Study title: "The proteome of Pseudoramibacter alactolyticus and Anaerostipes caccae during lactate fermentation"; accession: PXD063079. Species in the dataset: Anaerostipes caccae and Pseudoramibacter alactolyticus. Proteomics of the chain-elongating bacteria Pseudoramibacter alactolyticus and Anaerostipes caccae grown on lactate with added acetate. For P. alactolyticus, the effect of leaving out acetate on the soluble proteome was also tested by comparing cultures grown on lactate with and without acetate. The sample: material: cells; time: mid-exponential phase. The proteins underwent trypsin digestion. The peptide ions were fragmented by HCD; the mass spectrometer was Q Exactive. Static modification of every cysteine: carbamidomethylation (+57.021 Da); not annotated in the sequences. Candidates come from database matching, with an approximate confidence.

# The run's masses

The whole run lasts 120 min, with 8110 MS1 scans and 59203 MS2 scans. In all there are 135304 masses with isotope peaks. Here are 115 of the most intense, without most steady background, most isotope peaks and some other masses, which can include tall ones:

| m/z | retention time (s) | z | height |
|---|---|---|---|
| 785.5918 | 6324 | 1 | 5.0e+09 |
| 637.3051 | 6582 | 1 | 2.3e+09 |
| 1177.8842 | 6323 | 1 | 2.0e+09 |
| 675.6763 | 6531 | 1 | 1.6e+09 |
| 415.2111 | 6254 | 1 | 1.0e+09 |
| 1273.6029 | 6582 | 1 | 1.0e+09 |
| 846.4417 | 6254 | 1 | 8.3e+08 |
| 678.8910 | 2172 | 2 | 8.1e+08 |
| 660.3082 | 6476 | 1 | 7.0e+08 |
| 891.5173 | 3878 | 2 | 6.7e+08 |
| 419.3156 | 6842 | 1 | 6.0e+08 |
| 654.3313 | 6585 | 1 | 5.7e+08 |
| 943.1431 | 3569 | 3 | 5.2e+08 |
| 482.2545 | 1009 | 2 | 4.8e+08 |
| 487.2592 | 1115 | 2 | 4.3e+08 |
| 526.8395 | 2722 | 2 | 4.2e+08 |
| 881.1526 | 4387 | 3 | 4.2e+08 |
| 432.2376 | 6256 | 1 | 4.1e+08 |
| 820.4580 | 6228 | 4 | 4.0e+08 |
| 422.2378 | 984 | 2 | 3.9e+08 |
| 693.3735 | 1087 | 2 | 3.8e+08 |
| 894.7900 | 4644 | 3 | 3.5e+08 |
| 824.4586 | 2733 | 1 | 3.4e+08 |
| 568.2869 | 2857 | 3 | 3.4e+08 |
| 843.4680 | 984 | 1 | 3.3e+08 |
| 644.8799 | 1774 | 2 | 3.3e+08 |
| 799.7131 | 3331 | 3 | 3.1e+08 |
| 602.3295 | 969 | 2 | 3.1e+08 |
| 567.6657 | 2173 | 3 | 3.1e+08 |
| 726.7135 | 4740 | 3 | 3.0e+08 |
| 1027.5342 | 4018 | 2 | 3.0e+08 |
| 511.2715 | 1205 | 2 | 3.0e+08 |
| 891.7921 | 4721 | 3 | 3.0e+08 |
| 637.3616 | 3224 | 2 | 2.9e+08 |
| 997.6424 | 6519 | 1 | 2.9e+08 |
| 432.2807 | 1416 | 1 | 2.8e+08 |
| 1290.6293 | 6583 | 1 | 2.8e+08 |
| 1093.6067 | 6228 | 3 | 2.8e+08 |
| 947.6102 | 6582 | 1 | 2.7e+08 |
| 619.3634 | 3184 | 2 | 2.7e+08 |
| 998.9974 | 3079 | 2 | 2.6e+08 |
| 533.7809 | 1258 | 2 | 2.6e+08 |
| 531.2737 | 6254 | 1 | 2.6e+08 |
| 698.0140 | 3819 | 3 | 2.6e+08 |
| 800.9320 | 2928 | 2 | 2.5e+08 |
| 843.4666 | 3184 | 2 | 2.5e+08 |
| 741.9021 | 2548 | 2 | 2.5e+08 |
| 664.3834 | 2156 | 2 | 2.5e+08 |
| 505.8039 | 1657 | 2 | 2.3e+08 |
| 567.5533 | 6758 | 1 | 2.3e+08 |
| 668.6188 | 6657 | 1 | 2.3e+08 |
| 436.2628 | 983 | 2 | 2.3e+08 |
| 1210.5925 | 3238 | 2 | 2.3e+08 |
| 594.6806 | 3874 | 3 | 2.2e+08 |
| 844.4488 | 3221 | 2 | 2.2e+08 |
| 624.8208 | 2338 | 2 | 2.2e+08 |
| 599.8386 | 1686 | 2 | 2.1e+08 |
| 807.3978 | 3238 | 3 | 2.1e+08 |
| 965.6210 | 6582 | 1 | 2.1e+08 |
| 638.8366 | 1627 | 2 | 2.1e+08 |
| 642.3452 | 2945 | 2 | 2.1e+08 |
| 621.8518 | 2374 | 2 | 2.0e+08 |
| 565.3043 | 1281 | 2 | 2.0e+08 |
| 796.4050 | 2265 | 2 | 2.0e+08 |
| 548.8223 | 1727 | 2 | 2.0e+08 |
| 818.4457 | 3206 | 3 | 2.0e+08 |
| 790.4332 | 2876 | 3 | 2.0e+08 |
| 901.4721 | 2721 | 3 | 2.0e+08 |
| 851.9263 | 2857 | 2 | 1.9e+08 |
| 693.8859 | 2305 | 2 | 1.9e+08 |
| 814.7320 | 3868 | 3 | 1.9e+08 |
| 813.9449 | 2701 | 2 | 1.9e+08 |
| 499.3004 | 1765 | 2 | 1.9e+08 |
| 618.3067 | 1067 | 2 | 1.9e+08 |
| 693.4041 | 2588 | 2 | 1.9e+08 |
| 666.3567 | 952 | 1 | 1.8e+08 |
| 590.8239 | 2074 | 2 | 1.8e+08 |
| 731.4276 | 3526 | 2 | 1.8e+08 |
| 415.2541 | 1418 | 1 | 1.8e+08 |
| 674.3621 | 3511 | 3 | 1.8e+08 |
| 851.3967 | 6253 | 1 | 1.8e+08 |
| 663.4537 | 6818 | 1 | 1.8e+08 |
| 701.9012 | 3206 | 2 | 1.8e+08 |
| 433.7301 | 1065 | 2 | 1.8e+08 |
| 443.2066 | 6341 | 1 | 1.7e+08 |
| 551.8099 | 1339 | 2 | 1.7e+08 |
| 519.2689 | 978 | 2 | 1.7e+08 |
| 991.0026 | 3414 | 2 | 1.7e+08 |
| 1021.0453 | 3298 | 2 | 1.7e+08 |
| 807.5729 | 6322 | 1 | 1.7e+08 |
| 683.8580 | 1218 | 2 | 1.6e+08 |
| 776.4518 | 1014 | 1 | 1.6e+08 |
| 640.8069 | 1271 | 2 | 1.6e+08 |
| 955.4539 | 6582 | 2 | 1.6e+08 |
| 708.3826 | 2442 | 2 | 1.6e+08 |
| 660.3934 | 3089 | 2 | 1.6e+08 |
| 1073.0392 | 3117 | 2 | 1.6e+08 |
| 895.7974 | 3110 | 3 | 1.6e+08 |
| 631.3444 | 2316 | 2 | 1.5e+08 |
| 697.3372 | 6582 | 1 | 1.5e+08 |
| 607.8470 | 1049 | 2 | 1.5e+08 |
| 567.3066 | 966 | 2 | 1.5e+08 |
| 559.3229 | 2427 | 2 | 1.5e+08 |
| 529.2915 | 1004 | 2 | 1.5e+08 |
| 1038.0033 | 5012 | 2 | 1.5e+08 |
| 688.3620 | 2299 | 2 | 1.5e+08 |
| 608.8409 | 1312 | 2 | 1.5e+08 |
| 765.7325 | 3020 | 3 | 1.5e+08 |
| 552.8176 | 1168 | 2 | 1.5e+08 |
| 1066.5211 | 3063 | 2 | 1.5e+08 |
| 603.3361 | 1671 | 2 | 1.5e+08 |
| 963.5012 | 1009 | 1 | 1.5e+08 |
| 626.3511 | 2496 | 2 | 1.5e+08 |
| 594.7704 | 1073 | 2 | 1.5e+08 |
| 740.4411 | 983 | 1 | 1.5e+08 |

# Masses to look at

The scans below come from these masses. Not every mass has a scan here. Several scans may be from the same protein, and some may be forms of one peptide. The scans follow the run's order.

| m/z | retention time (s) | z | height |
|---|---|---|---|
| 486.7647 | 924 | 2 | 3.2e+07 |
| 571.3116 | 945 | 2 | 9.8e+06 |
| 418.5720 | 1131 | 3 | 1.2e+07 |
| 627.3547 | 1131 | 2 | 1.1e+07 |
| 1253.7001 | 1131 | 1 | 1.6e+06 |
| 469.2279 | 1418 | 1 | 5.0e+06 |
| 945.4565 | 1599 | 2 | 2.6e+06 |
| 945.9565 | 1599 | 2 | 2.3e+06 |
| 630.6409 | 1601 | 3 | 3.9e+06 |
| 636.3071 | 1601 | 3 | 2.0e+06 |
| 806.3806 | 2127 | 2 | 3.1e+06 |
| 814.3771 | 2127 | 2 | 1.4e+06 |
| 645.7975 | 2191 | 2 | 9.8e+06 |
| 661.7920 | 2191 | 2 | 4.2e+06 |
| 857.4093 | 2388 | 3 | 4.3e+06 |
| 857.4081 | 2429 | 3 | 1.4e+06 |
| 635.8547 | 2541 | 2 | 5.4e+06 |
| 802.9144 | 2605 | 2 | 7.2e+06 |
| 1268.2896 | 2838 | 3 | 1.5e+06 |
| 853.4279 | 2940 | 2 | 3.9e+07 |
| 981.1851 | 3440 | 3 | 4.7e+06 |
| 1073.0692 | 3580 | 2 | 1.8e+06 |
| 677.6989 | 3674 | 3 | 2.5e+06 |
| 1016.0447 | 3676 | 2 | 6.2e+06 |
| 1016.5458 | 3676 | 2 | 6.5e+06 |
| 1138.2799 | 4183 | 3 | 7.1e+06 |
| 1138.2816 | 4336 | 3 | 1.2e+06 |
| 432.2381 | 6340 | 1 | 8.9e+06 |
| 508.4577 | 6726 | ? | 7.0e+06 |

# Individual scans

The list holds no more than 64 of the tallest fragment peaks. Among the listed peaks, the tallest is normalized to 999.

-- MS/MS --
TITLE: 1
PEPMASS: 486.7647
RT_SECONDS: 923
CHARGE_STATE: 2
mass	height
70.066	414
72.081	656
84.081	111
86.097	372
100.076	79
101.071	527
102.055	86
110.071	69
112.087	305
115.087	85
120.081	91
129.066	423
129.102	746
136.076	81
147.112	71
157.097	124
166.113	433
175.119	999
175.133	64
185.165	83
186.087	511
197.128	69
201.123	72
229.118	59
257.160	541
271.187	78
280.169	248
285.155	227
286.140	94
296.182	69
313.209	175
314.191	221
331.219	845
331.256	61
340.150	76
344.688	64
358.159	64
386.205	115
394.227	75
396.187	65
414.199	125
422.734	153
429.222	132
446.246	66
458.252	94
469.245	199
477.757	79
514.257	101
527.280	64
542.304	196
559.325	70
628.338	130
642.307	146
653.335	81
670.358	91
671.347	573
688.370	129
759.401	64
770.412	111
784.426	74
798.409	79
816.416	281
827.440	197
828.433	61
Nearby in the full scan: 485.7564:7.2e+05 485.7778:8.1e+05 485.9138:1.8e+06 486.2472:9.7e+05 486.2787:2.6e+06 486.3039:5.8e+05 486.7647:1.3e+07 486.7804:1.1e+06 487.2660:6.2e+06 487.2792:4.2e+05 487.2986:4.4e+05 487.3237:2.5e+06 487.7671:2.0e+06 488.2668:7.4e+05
Peak identities:
72.081,imm(V)
86.097,imm(L/I)
101.071,a2
102.055,imm(E)
112.087,imm(R-NH3)
129.066,b2
129.102,int. GV-CO
157.097,int. GV
175.119,y1
186.087,b3
201.123,int. VE-CO
229.118,int. VE
257.160,a4
280.169,y4++
285.155,b4
286.140,int. GVE
313.209,y2-H2O
314.191,y2-NH3
331.219,y2
340.150,int. EID-H2O
344.688,y5++
358.159,int. EID
386.205,a5
394.227,y6++
396.187,b5-H2O
414.199,b5
422.734,y7++
429.222,y3-NH3
446.246,y3
458.252,y8++
477.757,p-H2O++
527.280,b6
542.304,y4-NH3
559.325,y4
642.307,b7
670.358,y5-H2O
671.347,y5-NH3
688.370,y5
770.412,y6-NH3
798.409,b8
827.440,y7-NH3
Sequence: GAGVEIDRR
How sure: 99%

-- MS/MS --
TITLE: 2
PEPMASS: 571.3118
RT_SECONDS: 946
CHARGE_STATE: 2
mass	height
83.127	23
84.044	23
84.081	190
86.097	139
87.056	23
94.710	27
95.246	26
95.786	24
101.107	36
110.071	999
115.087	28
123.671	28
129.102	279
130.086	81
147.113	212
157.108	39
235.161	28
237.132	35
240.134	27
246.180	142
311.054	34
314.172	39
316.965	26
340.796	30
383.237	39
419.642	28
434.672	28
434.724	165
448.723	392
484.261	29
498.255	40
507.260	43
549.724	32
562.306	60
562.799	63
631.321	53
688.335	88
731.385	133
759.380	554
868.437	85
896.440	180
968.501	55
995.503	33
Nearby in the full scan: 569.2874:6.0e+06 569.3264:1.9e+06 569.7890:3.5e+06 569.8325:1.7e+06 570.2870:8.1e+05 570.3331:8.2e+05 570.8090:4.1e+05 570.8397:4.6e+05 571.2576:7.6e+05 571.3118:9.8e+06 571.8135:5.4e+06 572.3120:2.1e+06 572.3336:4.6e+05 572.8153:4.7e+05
Peak identities:
84.044,imm(E-H2O)
84.081,imm(K-NH3)
86.097,imm(L/I)
101.107,imm(K)
110.071,imm(H)
129.102,y1-H2O
130.086,y1-NH3
147.113,y1
237.132,int. HV
246.180,y2
383.237,y3
448.723,b8++
484.261,b4-H2O
498.255,b9++
562.306,p-H2O++
562.799,p-NH3++
631.321,b5
688.335,b6
731.385,a7
759.380,b7
868.437,a8
896.440,b8
995.503,b9
Sequence: RMTLEGAHVK
How sure: 99%

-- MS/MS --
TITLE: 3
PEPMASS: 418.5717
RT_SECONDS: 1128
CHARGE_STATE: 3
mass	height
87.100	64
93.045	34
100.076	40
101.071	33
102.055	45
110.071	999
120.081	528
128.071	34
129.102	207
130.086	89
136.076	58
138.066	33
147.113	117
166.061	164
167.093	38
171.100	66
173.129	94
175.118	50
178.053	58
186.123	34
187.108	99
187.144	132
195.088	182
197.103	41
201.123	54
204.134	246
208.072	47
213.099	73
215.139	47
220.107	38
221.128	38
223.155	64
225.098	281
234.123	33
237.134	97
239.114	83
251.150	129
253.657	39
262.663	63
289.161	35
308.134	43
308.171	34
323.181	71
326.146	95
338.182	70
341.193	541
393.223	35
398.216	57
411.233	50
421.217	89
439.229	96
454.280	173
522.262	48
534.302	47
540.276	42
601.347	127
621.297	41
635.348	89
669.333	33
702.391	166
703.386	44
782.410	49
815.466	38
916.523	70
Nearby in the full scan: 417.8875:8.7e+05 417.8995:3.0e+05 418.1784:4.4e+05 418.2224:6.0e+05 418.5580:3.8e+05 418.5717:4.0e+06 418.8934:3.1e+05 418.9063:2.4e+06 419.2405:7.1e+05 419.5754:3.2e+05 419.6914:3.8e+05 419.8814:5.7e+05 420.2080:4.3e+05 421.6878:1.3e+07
Peak identities:
110.071,imm(H)
120.081,imm(F)
129.102,y1-H2O
130.086,y1-NH3
147.113,y1
167.093,int. HG-CO
171.100,y3++
173.129,a2
186.123,y2-H2O
187.108,y2-NH3
187.144,int. TI-CO
195.088,int. HG
197.103,int. SH-CO
201.123,b2
204.134,y2
215.139,int. TI
223.155,int. IH-CO
225.098,int. SH
239.114,int. HT
251.150,int. IH
308.134,int. SHT-H2O
308.171,int. IHG
323.181,y3-H2O
326.146,int. SHT
338.182,b3
341.193,y3
398.216,int. FIH
411.233,a4
421.217,b4-H2O
439.229,b4
454.280,y4
534.302,b5-H2O
601.347,y5
635.348,b6-H2O
702.391,y6
916.523,y8
Sequence: LSHTITFIHGK
How sure: 99%

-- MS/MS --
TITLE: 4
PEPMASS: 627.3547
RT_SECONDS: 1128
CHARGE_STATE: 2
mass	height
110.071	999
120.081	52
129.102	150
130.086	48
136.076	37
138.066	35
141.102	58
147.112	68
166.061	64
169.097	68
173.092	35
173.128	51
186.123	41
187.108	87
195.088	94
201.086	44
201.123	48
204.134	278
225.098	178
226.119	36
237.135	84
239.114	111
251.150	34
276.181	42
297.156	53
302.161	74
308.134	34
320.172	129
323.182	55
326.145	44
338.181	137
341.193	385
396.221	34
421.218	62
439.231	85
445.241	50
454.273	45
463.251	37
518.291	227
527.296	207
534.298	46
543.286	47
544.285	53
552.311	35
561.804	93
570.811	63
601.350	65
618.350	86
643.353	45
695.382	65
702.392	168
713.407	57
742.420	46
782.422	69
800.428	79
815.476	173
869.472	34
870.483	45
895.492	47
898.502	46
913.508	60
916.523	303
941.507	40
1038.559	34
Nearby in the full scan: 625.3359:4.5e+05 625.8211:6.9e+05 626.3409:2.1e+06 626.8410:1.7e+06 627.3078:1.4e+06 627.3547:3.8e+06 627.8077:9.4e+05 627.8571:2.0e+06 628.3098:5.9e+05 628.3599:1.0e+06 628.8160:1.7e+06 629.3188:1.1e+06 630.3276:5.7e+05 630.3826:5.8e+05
Same neutral mass as scan 3, in a different charge state and at about the same time. The peaks in common include that scan's b4, y1, y2, y3, y4, y5, y6 and y8.
Peak identities:
110.071,imm(H)
120.081,imm(F)
129.102,y1-H2O
130.086,y1-NH3
147.112,y1
173.128,a2
186.123,y2-H2O
187.108,y2-NH3
195.088,int. HG
201.123,b2
204.134,y2
225.098,int. SH
239.114,int. HT
251.150,int. IH
308.134,int. SHT-H2O
320.172,b3-H2O
323.182,y3-H2O
326.145,int. SHT
338.181,b3
341.193,y3
421.218,b4-H2O
439.231,b4
454.273,y4
463.251,int. TITF
518.291,y9-H2O++
527.296,y9++
534.298,b5-H2O
552.311,b5
561.804,y10-H2O++
570.811,y10++
601.350,y5
618.350,p-H2O++
702.392,y6
782.422,b7-H2O
800.428,b7
815.476,y7
913.508,b8
916.523,y8
Sequence: LSHTITFIHGK
How sure: 99%

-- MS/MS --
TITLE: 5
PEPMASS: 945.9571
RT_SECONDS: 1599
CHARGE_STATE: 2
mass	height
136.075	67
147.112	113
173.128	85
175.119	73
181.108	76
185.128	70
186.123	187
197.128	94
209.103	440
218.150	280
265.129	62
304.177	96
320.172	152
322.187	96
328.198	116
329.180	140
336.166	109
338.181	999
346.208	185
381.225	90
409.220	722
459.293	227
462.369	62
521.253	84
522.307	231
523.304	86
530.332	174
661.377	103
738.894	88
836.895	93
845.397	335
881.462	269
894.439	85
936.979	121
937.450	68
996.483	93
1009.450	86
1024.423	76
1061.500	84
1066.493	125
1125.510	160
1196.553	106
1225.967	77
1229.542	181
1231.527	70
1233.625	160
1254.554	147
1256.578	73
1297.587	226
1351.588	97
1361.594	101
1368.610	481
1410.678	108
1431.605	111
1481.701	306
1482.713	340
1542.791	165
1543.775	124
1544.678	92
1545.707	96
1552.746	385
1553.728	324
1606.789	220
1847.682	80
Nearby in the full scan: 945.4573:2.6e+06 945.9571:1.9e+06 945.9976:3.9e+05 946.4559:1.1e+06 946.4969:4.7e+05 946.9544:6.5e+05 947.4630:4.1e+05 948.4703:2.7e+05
Peak identities:
136.075,imm(Y)
147.112,y1
173.128,a2
181.108,int. HA-CO
185.128,int. AI
209.103,int. HA
218.150,y2
320.172,b3-H2O
322.187,int. HAI
328.198,y3-H2O
329.180,y3-NH3
338.181,b3
346.208,y3
381.225,a4
409.220,b4
459.293,y4
522.307,b5
530.332,y5
661.377,y6
836.895,b15++
845.397,y15++
881.462,y8
894.439,b8
996.483,y9
1009.450,b9
1066.493,b10
1125.510,y10
1229.542,b11
1254.554,y11
1351.588,y12-NH3
1368.610,y12
1431.605,b13
1481.701,y13
1482.713,y13 M+1
1544.678,b14
1552.746,y14
Sequence: TVHAINEEDGYMALQAK isolated at M+1
How sure: 99%

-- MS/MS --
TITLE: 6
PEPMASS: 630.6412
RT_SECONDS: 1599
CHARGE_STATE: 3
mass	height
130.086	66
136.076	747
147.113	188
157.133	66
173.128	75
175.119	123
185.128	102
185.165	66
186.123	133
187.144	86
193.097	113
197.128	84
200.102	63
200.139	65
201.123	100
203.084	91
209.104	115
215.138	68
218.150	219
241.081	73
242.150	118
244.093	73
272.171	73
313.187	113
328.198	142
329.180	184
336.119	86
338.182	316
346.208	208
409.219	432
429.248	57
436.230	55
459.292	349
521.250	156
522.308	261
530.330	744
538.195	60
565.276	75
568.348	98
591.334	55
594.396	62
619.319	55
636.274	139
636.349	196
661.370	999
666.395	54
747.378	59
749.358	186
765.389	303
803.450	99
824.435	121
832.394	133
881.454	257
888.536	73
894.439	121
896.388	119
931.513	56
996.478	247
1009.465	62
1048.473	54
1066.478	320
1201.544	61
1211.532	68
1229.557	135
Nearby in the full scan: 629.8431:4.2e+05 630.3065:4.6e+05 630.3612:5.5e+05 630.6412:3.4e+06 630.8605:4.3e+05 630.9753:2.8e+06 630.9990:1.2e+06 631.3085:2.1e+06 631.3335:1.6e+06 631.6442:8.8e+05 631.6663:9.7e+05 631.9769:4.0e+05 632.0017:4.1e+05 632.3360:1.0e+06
Peak identities:
130.086,y1-NH3
136.076,imm(Y)
147.113,y1
157.133,int. AI-CO
173.128,a2
185.128,int. AI
200.102,int. QA
200.139,y2-H2O
201.123,b2
203.084,int. MA
209.104,int. HA
218.150,y2
242.150,int. LQ
244.093,int. NE
313.187,int. ALQ
328.198,y3-H2O
329.180,y3-NH3
336.119,int. DGY
338.182,b3
346.208,y3
409.219,b4
436.230,int. HAIN
459.292,y4
522.308,b5
530.330,y5
619.319,b6-NH3
636.349,b6
661.370,y6
747.378,b7-H2O
765.389,b7
824.435,y7
881.454,y8
894.439,b8
996.478,y9
1009.465,b9
1048.473,b10-H2O
1066.478,b10
1211.532,b11-H2O
Sequence: TVHAINEEDGYMALQAK
How sure: 99%

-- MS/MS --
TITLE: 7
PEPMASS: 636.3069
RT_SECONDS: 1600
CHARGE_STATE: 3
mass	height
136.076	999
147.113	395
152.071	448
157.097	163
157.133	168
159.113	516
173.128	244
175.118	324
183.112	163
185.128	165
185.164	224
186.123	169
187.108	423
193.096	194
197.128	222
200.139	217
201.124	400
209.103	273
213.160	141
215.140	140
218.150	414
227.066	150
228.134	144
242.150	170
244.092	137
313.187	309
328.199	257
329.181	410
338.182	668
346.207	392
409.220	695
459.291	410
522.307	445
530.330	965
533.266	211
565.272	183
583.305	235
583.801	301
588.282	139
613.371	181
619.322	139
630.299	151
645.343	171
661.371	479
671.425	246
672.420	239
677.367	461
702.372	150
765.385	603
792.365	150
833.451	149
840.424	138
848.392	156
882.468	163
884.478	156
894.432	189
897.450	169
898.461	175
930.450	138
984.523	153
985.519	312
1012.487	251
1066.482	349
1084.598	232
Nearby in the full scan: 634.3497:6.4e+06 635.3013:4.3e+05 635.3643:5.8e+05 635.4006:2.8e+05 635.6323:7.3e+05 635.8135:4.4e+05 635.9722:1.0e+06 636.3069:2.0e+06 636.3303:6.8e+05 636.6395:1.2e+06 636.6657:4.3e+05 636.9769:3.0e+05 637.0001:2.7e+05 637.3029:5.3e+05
Peak identities:
136.076,imm(Y)
147.113,y1
157.133,int. AI-CO
173.128,a2
183.112,b2-H2O
185.128,int. AI
200.139,y2-H2O
201.124,b2
209.103,int. HA
218.150,y2
228.134,int. IN
242.150,int. LQ
244.092,int. NE
313.187,int. ALQ
328.199,y3-H2O
329.181,y3-NH3
338.182,b3
346.207,y3
409.220,b4
459.291,y4
522.307,b5
530.330,y5
613.371,y6-CH4SO
619.322,b6-NH3
630.299,p-NH3+++
677.367,y6
765.385,b7
833.451,y8-CH4SO
840.424,y7
894.432,b8
897.450,y8
898.461,y8 M+1
1012.487,y9
1066.482,b10
Sequence: TVHAINEEDGYM[+15.9949]ALQAK isolated at M+1
How sure: 99%

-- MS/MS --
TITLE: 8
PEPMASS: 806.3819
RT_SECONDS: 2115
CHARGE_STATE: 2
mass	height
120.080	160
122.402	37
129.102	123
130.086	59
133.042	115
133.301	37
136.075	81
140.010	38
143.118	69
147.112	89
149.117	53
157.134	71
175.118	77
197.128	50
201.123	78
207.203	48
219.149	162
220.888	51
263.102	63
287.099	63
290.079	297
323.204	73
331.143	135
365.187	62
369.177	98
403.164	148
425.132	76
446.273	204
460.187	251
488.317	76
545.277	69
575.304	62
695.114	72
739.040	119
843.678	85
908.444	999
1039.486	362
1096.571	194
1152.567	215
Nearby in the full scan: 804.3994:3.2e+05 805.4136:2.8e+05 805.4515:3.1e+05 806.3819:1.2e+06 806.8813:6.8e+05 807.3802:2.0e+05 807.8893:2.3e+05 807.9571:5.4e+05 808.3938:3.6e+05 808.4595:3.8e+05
Peak identities:
133.042,imm(C(cam))
136.075,imm(Y)
143.118,a2
175.118,y1
290.079,int. CE
331.143,b3
403.164,int. CEI
446.273,y4
460.187,b4
908.444,y8
1039.486,y9
1152.567,y10
Sequence: AVCEIMPYSN[+0.9840]GLTR
How sure: 85%
Alternative assignments: something else [15%]

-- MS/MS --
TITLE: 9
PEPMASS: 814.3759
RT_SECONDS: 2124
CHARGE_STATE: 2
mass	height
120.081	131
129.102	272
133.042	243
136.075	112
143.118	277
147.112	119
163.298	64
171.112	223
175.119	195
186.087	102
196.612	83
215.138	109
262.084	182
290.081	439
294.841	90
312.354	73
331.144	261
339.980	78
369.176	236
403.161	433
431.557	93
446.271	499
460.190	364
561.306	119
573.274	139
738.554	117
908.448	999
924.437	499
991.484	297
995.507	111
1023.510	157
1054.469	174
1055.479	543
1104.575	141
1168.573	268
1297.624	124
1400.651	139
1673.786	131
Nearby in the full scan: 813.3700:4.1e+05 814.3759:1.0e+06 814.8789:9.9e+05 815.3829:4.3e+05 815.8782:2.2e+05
Against scan 8, the neutral mass is about 15.99 Da heavier. Recurring here: scan 8's b3, b4, y1, y4 and y8. Shifted by that mass: that scan's y9 to 1055.479, y10 to 1168.573.
Peak identities:
133.042,imm(C(cam))
136.075,imm(Y)
143.118,a2
171.112,b2
175.119,y1
215.138,int. LT
262.084,int. CE-CO
290.081,int. CE
331.144,b3
446.271,y4
460.190,b4
561.306,y5
573.274,b5
908.448,y8
991.484,y9-CH4SO
1055.479,y9
1104.575,y10-CH4SO
1168.573,y10
1297.624,y11
Sequence: AVCEIM[+15.9949]PYSN[+0.9840]GLTR
How sure: 90%
Alternative assignments: AVCEIMP[+15.9949]YSN[+0.9840]GLTR [5%]

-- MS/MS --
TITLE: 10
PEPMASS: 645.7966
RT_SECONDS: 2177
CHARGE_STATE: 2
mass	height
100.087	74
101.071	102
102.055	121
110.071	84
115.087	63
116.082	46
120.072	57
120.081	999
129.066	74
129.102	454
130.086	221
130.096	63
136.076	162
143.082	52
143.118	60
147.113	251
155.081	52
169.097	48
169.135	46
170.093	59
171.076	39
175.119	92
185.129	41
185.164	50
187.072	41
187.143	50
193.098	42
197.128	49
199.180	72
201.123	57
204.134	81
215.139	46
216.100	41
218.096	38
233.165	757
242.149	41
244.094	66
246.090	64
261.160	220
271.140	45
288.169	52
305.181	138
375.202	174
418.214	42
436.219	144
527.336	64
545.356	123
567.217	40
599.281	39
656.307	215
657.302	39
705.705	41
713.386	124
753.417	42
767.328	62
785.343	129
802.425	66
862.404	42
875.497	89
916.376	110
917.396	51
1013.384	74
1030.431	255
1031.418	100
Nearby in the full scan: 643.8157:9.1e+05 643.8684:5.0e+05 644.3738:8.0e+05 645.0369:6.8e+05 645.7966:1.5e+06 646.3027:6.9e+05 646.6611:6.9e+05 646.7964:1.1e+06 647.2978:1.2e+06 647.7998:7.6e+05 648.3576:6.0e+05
Peak identities:
102.055,imm(E)
120.081,imm(F)
129.102,y1-H2O
130.086,y1-NH3
136.076,imm(Y)
147.113,y1
187.072,int. EG
204.134,y2
218.096,int. NM-CO
233.165,a2
246.090,int. NM
261.160,b2
305.181,y3
375.202,b3
418.214,y4-H2O
436.219,y4
599.281,y5
656.307,y6
785.343,y7
1030.431,y9
Sequence: FINMEGYMTGK
How sure: 99%

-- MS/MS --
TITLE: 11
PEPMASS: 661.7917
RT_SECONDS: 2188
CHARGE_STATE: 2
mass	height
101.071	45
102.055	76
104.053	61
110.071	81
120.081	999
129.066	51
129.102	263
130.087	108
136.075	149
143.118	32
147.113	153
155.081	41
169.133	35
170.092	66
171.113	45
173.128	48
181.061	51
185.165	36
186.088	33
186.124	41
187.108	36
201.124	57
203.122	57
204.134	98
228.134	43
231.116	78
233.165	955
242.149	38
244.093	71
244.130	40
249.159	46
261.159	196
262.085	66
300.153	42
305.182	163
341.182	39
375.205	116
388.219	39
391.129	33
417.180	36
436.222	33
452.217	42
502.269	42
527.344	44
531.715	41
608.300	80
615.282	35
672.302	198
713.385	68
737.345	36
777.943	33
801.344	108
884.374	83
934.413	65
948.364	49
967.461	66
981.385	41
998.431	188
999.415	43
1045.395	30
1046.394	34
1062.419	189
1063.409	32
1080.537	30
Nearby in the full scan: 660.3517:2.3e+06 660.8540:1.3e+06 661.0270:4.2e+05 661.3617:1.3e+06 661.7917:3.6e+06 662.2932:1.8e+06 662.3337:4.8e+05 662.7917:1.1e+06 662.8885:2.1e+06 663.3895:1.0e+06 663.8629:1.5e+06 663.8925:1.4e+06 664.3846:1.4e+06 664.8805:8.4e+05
Compared with scan 10, the neutral mass is about 31.99 Da heavier. Recurring here: that scan's b2, b3, y1, y2 and y3. Shifted by that mass: scan 10's y9 to 1062.419.
Peak identities:
102.055,imm(E)
104.053,imm(M)
120.081,imm(F)
129.102,y1-H2O
130.087,y1-NH3
136.075,imm(Y)
147.113,y1
186.124,y2-H2O
187.108,y2-NH3
204.134,y2
228.134,int. IN
233.165,a2
261.159,b2
262.085,int. NM[+15.9949]
305.182,y3
375.205,b3
388.219,y4-CH4SO
391.129,int. NM[+15.9949]E
452.217,y4
531.715,y9++
608.300,y6-CH4SO
615.282,y5
672.302,y6
737.345,y7-CH4SO
801.344,y7
998.431,y9-CH4SO
1045.395,y9-NH3
1046.394,y9-NH3 M+1
1062.419,y9
Sequence: FINM[+15.9949]EGYM[+15.9949]TGK
How sure: 99%

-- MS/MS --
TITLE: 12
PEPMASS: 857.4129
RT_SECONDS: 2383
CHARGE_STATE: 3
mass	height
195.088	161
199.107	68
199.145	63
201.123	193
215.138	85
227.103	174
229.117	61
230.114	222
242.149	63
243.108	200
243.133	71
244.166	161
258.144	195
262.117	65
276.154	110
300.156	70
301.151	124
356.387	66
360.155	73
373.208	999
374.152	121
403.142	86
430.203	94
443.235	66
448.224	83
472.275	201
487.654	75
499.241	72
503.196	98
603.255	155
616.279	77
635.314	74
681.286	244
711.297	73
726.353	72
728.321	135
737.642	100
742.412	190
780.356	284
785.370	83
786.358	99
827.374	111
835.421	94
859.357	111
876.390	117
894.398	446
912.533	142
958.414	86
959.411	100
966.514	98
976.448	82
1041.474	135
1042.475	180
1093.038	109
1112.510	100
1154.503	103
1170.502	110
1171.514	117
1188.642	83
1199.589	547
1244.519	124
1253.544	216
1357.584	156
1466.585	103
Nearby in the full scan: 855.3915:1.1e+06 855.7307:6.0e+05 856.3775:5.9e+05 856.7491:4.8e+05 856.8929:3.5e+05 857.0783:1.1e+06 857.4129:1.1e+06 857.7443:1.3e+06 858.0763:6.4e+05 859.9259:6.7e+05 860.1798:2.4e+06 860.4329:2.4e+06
Peak identities:
195.088,b2
199.107,int. PE-CO
199.145,int. VV
201.123,int. TV
215.138,int. LE-CO
227.103,int. PE
243.133,int. LE
258.144,y2-H2O
262.117,int. NF
276.154,y2
373.208,y3
472.275,y4
681.286,b6
742.412,y7
780.356,b7
876.390,b8-H2O
894.398,b8
912.533,y9
1041.474,b9
1042.475,b9 M+1
1170.502,b10
1171.514,b10 M+1
1199.589,y12
1253.544,b11-H2O
Sequence: GHLEEDVNFETVN[+0.9840]GDGIGNVVPEK isolated at M+1
How sure: 90%

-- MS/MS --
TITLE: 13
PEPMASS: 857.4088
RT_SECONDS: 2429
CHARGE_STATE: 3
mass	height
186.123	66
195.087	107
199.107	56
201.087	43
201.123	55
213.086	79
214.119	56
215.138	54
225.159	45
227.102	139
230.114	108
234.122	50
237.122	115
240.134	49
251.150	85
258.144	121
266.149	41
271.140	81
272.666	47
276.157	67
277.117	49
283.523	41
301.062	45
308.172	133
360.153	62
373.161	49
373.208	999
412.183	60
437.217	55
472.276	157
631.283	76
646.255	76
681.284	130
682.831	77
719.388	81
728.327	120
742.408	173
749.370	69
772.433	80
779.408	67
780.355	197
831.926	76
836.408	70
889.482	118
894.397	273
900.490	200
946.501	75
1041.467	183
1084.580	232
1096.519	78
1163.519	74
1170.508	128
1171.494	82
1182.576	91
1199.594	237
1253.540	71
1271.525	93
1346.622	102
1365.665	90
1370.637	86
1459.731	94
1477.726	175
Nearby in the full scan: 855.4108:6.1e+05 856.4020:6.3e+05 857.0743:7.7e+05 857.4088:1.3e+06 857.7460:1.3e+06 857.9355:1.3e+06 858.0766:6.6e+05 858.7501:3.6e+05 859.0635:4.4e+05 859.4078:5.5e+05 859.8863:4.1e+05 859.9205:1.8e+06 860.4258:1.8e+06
Peak identities:
186.123,int. VN-CO
195.087,b2
199.107,int. PE-CO
201.123,int. TV
214.119,int. VN
227.102,int. PE
251.150,int. HL
258.144,y2-H2O
271.140,int. GNV
276.157,y2
277.117,int. FE
308.172,b3
373.208,y3
437.217,b4
472.276,y4
681.284,b6
742.408,y7
780.355,b7
894.397,b8
1041.467,b9
1084.580,y11
1170.508,b10
1182.576,y12-NH3
1199.594,y12
1253.540,b11-H2O
1370.637,b12
Sequence: GHLEEDVNFETVN[+0.9840]GDGIGNVVPEK isolated at M+1
How sure: 90%

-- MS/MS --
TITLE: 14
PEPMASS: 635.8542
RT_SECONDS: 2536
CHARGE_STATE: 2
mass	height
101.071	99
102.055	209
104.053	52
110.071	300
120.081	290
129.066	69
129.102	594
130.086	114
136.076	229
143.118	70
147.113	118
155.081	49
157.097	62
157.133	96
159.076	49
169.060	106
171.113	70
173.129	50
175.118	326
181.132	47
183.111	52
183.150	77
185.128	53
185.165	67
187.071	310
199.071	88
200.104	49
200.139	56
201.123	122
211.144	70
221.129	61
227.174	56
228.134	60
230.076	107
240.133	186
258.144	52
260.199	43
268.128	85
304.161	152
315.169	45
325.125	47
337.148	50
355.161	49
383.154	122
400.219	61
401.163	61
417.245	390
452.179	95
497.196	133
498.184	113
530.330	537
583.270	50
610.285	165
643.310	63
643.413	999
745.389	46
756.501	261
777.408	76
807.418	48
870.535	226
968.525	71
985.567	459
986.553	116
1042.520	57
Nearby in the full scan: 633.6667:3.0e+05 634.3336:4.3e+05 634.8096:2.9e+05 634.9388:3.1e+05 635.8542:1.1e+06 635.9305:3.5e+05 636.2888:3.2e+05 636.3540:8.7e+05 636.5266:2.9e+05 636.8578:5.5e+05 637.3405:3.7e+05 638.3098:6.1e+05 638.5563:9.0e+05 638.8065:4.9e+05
Peak identities:
102.055,a1
129.102,int. GV-CO
157.097,int. GV
159.076,a2
169.060,b2-H2O
175.118,y1
187.071,b2
200.139,int. NI-CO
227.174,int. IL
228.134,int. NI
230.076,int. DN
258.144,a3
268.128,b3-H2O
304.161,y2
383.154,b4-H2O
400.219,y3-NH3
401.163,b4
417.245,y3
497.196,b5-H2O
498.184,b5-NH3
530.330,y4
610.285,b6-H2O
643.413,y5
756.501,y6
870.535,y7
985.567,y8
Sequence: EGVDNILILER
How sure: 99%

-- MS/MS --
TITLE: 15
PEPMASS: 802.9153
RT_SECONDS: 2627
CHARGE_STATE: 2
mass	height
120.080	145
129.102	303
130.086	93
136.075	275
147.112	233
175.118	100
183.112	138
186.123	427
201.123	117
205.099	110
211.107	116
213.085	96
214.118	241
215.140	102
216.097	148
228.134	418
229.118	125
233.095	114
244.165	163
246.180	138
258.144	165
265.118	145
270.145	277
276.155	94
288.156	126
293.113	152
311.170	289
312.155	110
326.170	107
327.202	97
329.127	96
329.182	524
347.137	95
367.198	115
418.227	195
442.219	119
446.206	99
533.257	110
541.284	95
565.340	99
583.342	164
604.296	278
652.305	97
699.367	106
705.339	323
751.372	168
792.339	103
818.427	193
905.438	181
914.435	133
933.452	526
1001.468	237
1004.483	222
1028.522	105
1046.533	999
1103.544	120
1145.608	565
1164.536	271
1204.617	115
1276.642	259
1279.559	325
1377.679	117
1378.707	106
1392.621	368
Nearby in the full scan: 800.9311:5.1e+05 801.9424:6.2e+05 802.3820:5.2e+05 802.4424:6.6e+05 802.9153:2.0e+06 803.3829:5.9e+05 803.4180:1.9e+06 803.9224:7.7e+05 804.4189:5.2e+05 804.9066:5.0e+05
Peak identities:
129.102,y1-H2O
130.086,y1-NH3
147.112,y1
201.123,int. LD-CO
205.099,int. TM-CO
211.107,b2-NH3
215.140,int. LT
216.097,int. NT
228.134,b2
229.118,int. LD
233.095,int. TM
246.180,y2
311.170,b3-H2O
312.155,b3-NH3
329.127,int. NTM-H2O
329.182,b3
347.137,int. NTM
418.227,y4
446.206,int. NTMV
533.257,y5
541.284,b5-H2O
604.296,y6
705.339,y7
818.427,y8
933.452,y9
1028.522,y10-H2O
1046.533,y10
1145.608,y11
1276.642,y12
1377.679,y13
Sequence: LNTMVLDLTADGDVK
How sure: 99%

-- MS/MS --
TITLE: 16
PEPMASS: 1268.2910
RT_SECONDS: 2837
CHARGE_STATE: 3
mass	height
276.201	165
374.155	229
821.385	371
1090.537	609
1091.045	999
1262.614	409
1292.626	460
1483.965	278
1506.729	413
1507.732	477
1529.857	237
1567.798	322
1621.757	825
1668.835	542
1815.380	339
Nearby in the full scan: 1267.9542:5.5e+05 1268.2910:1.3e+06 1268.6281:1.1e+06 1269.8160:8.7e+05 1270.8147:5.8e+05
Peak identities:
821.385,y7
1090.537,y19++
1091.045,y19++ M+1
1292.626,y11
1506.729,b13
1507.732,b13 M+1
1567.798,y13
1621.757,b14
1668.835,y14
Sequence: DRELGGILNQCIHN[+0.9840]GFGLHTFKEQLTGPEYAER isolated at M+2
How sure: 50%
Alternative assignments: DRELGGILN[+0.9840]QCIHNGFGLHTFKEQLTGPEYAER isolated at M+2 [5%]; something else [45%]

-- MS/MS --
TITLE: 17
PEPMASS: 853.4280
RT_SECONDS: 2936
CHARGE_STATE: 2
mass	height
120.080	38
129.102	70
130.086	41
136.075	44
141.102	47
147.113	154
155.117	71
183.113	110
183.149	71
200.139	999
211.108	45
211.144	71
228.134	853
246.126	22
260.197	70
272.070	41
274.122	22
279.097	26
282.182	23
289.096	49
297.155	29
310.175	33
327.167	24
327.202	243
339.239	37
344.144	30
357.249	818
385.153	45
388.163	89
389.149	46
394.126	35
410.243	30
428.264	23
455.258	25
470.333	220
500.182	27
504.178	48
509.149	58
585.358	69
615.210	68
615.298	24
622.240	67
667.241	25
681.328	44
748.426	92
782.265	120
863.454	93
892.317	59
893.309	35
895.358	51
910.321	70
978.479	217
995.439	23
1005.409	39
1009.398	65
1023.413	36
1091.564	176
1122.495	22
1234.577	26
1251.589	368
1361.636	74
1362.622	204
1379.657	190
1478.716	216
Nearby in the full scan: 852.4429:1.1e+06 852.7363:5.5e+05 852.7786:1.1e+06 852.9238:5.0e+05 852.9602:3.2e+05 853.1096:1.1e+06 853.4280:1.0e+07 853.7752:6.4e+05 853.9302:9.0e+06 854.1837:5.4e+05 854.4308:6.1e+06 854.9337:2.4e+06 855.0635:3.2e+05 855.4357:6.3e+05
Peak identities:
129.102,y1-H2O
130.086,y1-NH3
136.075,imm(Y)
147.113,y1
183.149,int. IP-CO
200.139,a2
211.108,b2-NH3
211.144,int. IP
228.134,b2
246.126,int. CL-CO
260.197,y2
274.122,int. CL
279.097,int. DY
289.096,int. QC
310.175,b3-NH3
327.202,b3
339.239,y3-H2O
344.144,int. LDD
357.249,y3
388.163,int. VQC
389.149,int. CLD
394.126,int. DDY
455.258,b4
470.333,y4
504.178,int. CLDD
509.149,int. DDYD
585.358,y5
615.298,b5
681.328,y11-H2O++
748.426,y6
863.454,y7
978.479,y8
1091.564,y9
1234.577,y10-NH3
1251.589,y10
1361.636,y11-H2O
1362.622,y11-NH3
1379.657,y11
1478.716,y12
Sequence: NIVQCLDDYDIPLK
How sure: 99%

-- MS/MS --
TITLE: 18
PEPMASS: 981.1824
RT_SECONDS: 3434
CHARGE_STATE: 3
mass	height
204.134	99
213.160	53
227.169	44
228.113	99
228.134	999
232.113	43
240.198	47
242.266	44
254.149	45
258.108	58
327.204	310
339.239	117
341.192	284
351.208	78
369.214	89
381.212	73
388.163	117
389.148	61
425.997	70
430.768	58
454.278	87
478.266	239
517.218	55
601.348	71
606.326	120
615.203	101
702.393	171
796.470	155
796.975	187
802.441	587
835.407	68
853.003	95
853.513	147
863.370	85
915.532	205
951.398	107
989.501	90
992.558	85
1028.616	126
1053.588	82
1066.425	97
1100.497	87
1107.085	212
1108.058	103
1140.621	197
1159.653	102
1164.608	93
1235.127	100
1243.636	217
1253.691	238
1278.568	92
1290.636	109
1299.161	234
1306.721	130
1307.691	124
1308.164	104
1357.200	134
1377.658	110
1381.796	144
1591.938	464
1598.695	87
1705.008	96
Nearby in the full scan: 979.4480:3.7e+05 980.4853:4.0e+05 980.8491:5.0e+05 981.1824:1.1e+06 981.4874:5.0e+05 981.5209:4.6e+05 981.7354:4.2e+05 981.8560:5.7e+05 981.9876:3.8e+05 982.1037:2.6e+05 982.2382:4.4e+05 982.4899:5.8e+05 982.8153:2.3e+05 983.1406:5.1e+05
Peak identities:
204.134,y2
213.160,int. IV
228.134,b2
327.204,b3
339.239,int. PLK
341.192,y3
388.163,int. VQC
389.148,int. CLD
454.278,y4
601.348,y5
702.393,y6
796.470,y14++
796.975,y14++ M+1
835.407,b14-H2O++
853.003,y15++
1053.588,y9
1107.085,y19++
1140.621,y10
1235.127,b21-H2O++
1243.636,y21++
1253.691,y11
1299.161,y22-NH3++
1307.691,y22++
1357.200,y23++
1381.796,y12
1591.938,y14
1705.008,y15
Sequence: NIVQCLDDYDIPLKLSHTITFIHGK isolated at M+1
How sure: 98%

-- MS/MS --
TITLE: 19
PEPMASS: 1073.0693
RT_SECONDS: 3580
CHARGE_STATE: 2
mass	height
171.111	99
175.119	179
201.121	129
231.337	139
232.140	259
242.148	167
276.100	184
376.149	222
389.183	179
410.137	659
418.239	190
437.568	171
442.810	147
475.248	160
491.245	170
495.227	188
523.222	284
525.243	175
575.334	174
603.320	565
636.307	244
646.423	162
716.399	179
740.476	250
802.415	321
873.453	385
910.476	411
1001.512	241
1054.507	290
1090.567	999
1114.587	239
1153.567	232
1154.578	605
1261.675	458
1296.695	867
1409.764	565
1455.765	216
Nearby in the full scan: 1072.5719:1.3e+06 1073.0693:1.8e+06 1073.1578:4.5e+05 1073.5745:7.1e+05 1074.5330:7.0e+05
Peak identities:
242.148,int. AGL
410.137,b3
475.248,y4
495.227,a4
523.222,b4
636.307,b5
716.399,y7
1001.512,b10-H2O
1296.695,y15
1409.764,y16
Sequence: MYDIIVIGGGPAGLAAAVEAQK isolated at M+1
How sure: 90%

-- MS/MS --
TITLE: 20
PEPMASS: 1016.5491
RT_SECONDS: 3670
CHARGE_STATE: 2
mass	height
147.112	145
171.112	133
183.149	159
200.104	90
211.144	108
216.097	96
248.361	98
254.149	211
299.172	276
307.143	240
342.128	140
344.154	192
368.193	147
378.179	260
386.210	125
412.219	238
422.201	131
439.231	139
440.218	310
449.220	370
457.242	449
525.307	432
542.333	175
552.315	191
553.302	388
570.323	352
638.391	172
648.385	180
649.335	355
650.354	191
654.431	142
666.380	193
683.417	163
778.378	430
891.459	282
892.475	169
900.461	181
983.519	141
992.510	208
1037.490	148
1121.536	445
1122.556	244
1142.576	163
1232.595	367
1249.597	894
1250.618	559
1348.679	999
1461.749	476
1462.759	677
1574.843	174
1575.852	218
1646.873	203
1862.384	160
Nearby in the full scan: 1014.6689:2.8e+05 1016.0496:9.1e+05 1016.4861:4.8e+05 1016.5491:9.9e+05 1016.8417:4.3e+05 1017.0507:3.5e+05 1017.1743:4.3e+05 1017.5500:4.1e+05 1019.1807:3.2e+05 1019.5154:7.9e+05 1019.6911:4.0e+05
Peak identities:
147.112,y1
171.112,b2
216.097,int. TN
254.149,b3-H2O
299.172,int. NAL
307.143,y2
344.154,int. GTNA
368.193,b4-H2O
378.179,y3
386.210,b4
439.231,b5-H2O
440.218,b5-NH3
449.220,y4
457.242,b5
542.333,a6
552.315,b6-H2O
553.302,b6-NH3
570.323,b6
649.335,y6
666.380,b7-NH3
683.417,b7
778.378,y7
891.459,y8
992.510,y9
1121.536,y10
1232.595,y11-NH3
1249.597,y11
1348.679,y12
1461.749,y13
1462.759,y13 M+1
1574.843,y14
1575.852,y14 M+1
Sequence: LGTNALLVQETIESLAACK isolated at M+1
How sure: 99%

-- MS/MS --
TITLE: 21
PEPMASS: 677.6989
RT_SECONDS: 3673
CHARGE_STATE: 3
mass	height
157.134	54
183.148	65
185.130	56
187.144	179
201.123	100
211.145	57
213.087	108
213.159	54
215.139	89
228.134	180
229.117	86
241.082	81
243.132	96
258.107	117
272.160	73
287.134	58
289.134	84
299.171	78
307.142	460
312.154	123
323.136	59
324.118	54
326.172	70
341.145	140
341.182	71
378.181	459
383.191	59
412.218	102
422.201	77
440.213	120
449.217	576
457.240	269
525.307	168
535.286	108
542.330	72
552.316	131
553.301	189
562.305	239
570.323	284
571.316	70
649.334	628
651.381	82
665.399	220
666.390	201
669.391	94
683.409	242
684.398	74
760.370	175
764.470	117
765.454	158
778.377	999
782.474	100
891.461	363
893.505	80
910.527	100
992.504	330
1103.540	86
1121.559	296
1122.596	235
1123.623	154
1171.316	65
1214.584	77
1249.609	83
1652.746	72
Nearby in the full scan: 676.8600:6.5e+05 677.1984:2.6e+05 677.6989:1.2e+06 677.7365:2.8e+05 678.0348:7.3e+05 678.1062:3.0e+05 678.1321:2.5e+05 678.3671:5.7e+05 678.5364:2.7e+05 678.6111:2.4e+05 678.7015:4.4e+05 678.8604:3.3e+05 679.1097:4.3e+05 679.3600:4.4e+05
Peak identities:
157.134,int. AL-CO
185.130,int. AL
187.144,int. TI-CO
201.123,int. SL
213.159,int. LV
215.139,int. TI
228.134,int. VQ
243.132,int. IE
258.107,int. QE
272.160,b3
287.134,int. TNA
289.134,y2-H2O
299.171,int. NAL
307.142,y2
378.181,y3
440.213,b5-NH3
449.217,y4
457.240,b5
542.330,a6
552.316,b6-H2O
553.301,b6-NH3
562.305,y5
570.323,b6
649.334,y6
665.399,b7-H2O
666.390,b7-NH3
683.409,b7
760.370,y7-H2O
764.470,b8-H2O
765.454,b8-NH3
778.377,y7
782.474,b8
891.461,y8
893.505,b9-NH3
910.527,b9
992.504,y9
1103.540,y10-H2O
1121.559,y10
1249.609,y11
Sequence: LGTNALLVQETIESLAACK
How sure: 99%

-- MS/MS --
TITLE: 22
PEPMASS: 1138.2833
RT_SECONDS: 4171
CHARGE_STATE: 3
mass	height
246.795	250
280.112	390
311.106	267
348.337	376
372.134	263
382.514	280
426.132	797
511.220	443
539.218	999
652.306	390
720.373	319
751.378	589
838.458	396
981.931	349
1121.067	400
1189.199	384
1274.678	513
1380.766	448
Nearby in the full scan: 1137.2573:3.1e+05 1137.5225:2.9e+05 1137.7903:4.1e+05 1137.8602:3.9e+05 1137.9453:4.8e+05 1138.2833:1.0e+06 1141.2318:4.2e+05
Peak identities:
311.106,b2
426.132,b3
511.220,a4
539.218,b4
652.306,b5
751.378,b6
1274.678,y26++
1380.766,y28++
Sequence: M[+15.9949]YDIIVIGGGPAGLAAAVEAQKEGVDNILILER isolated at M+1
How sure: 60%
Alternative assignments: something else [40%]

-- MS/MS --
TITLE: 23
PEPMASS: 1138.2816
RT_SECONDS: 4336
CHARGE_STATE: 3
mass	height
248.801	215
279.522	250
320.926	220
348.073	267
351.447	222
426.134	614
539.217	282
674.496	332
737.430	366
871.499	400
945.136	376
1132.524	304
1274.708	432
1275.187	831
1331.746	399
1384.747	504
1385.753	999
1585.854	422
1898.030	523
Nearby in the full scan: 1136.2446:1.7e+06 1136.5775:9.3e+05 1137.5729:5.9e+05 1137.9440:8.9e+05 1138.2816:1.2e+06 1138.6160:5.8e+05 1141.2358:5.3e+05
Peak identities:
426.134,b3
539.217,b4
1275.187,y26++
1898.030,y17
Sequence: M[+15.9949]YDIIVIGGGPAGLAAAVEAQKEGVDN[+0.9840]ILILER
How sure: 40%
Alternative assignments: M[+15.9949]YDIIVIGGGPAGLAAAVEAQKEGVDNILILER isolated at M+1 [10%]; M[+15.9949]YDIIVIGGGPAGLAAAVEAQ[+0.9840]KEGVDNILILER [10%]; something else [40%]

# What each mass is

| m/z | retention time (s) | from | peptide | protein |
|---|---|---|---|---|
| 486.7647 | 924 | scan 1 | GAGVEIDRR | Pyridine nucleotide-disulfide oxidoreductase (E6MJW2) |
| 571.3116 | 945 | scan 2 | RMTLEGAHVK | Pyridine nucleotide-disulfide oxidoreductase (E6MJW2) |
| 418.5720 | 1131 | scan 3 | LSHTITFIHGK | Pyridine nucleotide-disulfide oxidoreductase (E6MJW2) |
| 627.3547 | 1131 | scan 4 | LSHTITFIHGK | Pyridine nucleotide-disulfide oxidoreductase (E6MJW2) |
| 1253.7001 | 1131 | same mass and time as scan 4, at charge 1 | LSHTITFIHGK | Pyridine nucleotide-disulfide oxidoreductase (E6MJW2) |
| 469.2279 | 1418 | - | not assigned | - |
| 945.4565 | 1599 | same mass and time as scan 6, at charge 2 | TVHAINEEDGYMALQAK | Pyridine nucleotide-disulfide oxidoreductase (E6MJW2) |
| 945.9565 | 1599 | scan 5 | TVHAINEEDGYMALQAK isolated at M+1 | Pyridine nucleotide-disulfide oxidoreductase (E6MJW2) |
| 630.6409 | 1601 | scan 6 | TVHAINEEDGYMALQAK | Pyridine nucleotide-disulfide oxidoreductase (E6MJW2) |
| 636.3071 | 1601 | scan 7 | TVHAINEEDGYM[+15.9949]ALQAK isolated at M+1 | Pyridine nucleotide-disulfide oxidoreductase (E6MJW2) |
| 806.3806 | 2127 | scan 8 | AVCEIMPYSN[+0.9840]GLTR | Pyridine nucleotide-disulfide oxidoreductase (E6MJW2) |
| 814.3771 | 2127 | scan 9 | AVCEIM[+15.9949]PYSN[+0.9840]GLTR (site uncertain) | Pyridine nucleotide-disulfide oxidoreductase (E6MJW2) |
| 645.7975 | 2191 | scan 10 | FINMEGYMTGK | Pyridine nucleotide-disulfide oxidoreductase (E6MJW2) |
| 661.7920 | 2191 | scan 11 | FINM[+15.9949]EGYM[+15.9949]TGK | Pyridine nucleotide-disulfide oxidoreductase (E6MJW2) |
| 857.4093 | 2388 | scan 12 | GHLEEDVNFETVN[+0.9840]GDGIGNVVPEK isolated at M+1 | Pyridine nucleotide-disulfide oxidoreductase (E6MJW2) |
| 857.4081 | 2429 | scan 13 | GHLEEDVNFETVN[+0.9840]GDGIGNVVPEK isolated at M+1 | Pyridine nucleotide-disulfide oxidoreductase (E6MJW2) |
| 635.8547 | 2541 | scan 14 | EGVDNILILER | Pyridine nucleotide-disulfide oxidoreductase (E6MJW2) |
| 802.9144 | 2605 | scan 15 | LNTMVLDLTADGDVK | Pyridine nucleotide-disulfide oxidoreductase (E6MJW2) |
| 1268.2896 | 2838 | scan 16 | DRELGGILNQCIHN[+0.9840]GFGLHTFKEQLTGPEYAER isolated at M+2 (only a guess) | Pyridine nucleotide-disulfide oxidoreductase (E6MJW2), if the peptide is right |
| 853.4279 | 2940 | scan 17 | NIVQCLDDYDIPLK | Pyridine nucleotide-disulfide oxidoreductase (E6MJW2) |
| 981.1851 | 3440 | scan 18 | NIVQCLDDYDIPLKLSHTITFIHGK isolated at M+1 | Pyridine nucleotide-disulfide oxidoreductase (E6MJW2) |
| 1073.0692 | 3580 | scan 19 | MYDIIVIGGGPAGLAAAVEAQK isolated at M+1 | Pyridine nucleotide-disulfide oxidoreductase (E6MJW2) |
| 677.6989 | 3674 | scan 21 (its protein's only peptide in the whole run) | LGTNALLVQETIESLAACK | phosphoenolpyruvate--glycerone phosphotransferase (E6MG42) (rests on one peptide) |
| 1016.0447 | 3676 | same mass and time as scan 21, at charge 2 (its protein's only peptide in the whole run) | LGTNALLVQETIESLAACK | phosphoenolpyruvate--glycerone phosphotransferase (E6MG42) (rests on one peptide) |
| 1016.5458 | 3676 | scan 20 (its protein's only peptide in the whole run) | LGTNALLVQETIESLAACK isolated at M+1 | phosphoenolpyruvate--glycerone phosphotransferase (E6MG42) (rests on one peptide) |
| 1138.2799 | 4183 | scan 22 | M[+15.9949]YDIIVIGGGPAGLAAAVEAQKEGVDNILILER isolated at M+1 (uncertain) | Pyridine nucleotide-disulfide oxidoreductase (E6MJW2), if the peptide is right |
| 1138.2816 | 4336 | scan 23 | M[+15.9949]YDIIVIGGGPAGLAAAVEAQKEGVDN[+0.9840]ILILER (only a guess) | Pyridine nucleotide-disulfide oxidoreductase (E6MJW2), if the peptide is right |
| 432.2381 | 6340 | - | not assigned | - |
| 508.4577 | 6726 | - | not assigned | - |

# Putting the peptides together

- Scans 1, 2, 3, 4, 5, 6, 7, 8, 9, 10, 11, 12, 13, 14, 15, 17, 18 and 19: 12 peptides of Pyridine nucleotide-disulfide oxidoreductase (HMP0721_2297, E6MJW2). These scans cover residues 1-33, 80-111, 146-156, 173-221, 266-274 and 324-347 of its 422 residues. Scans 16, 22 and 23 may belong here too.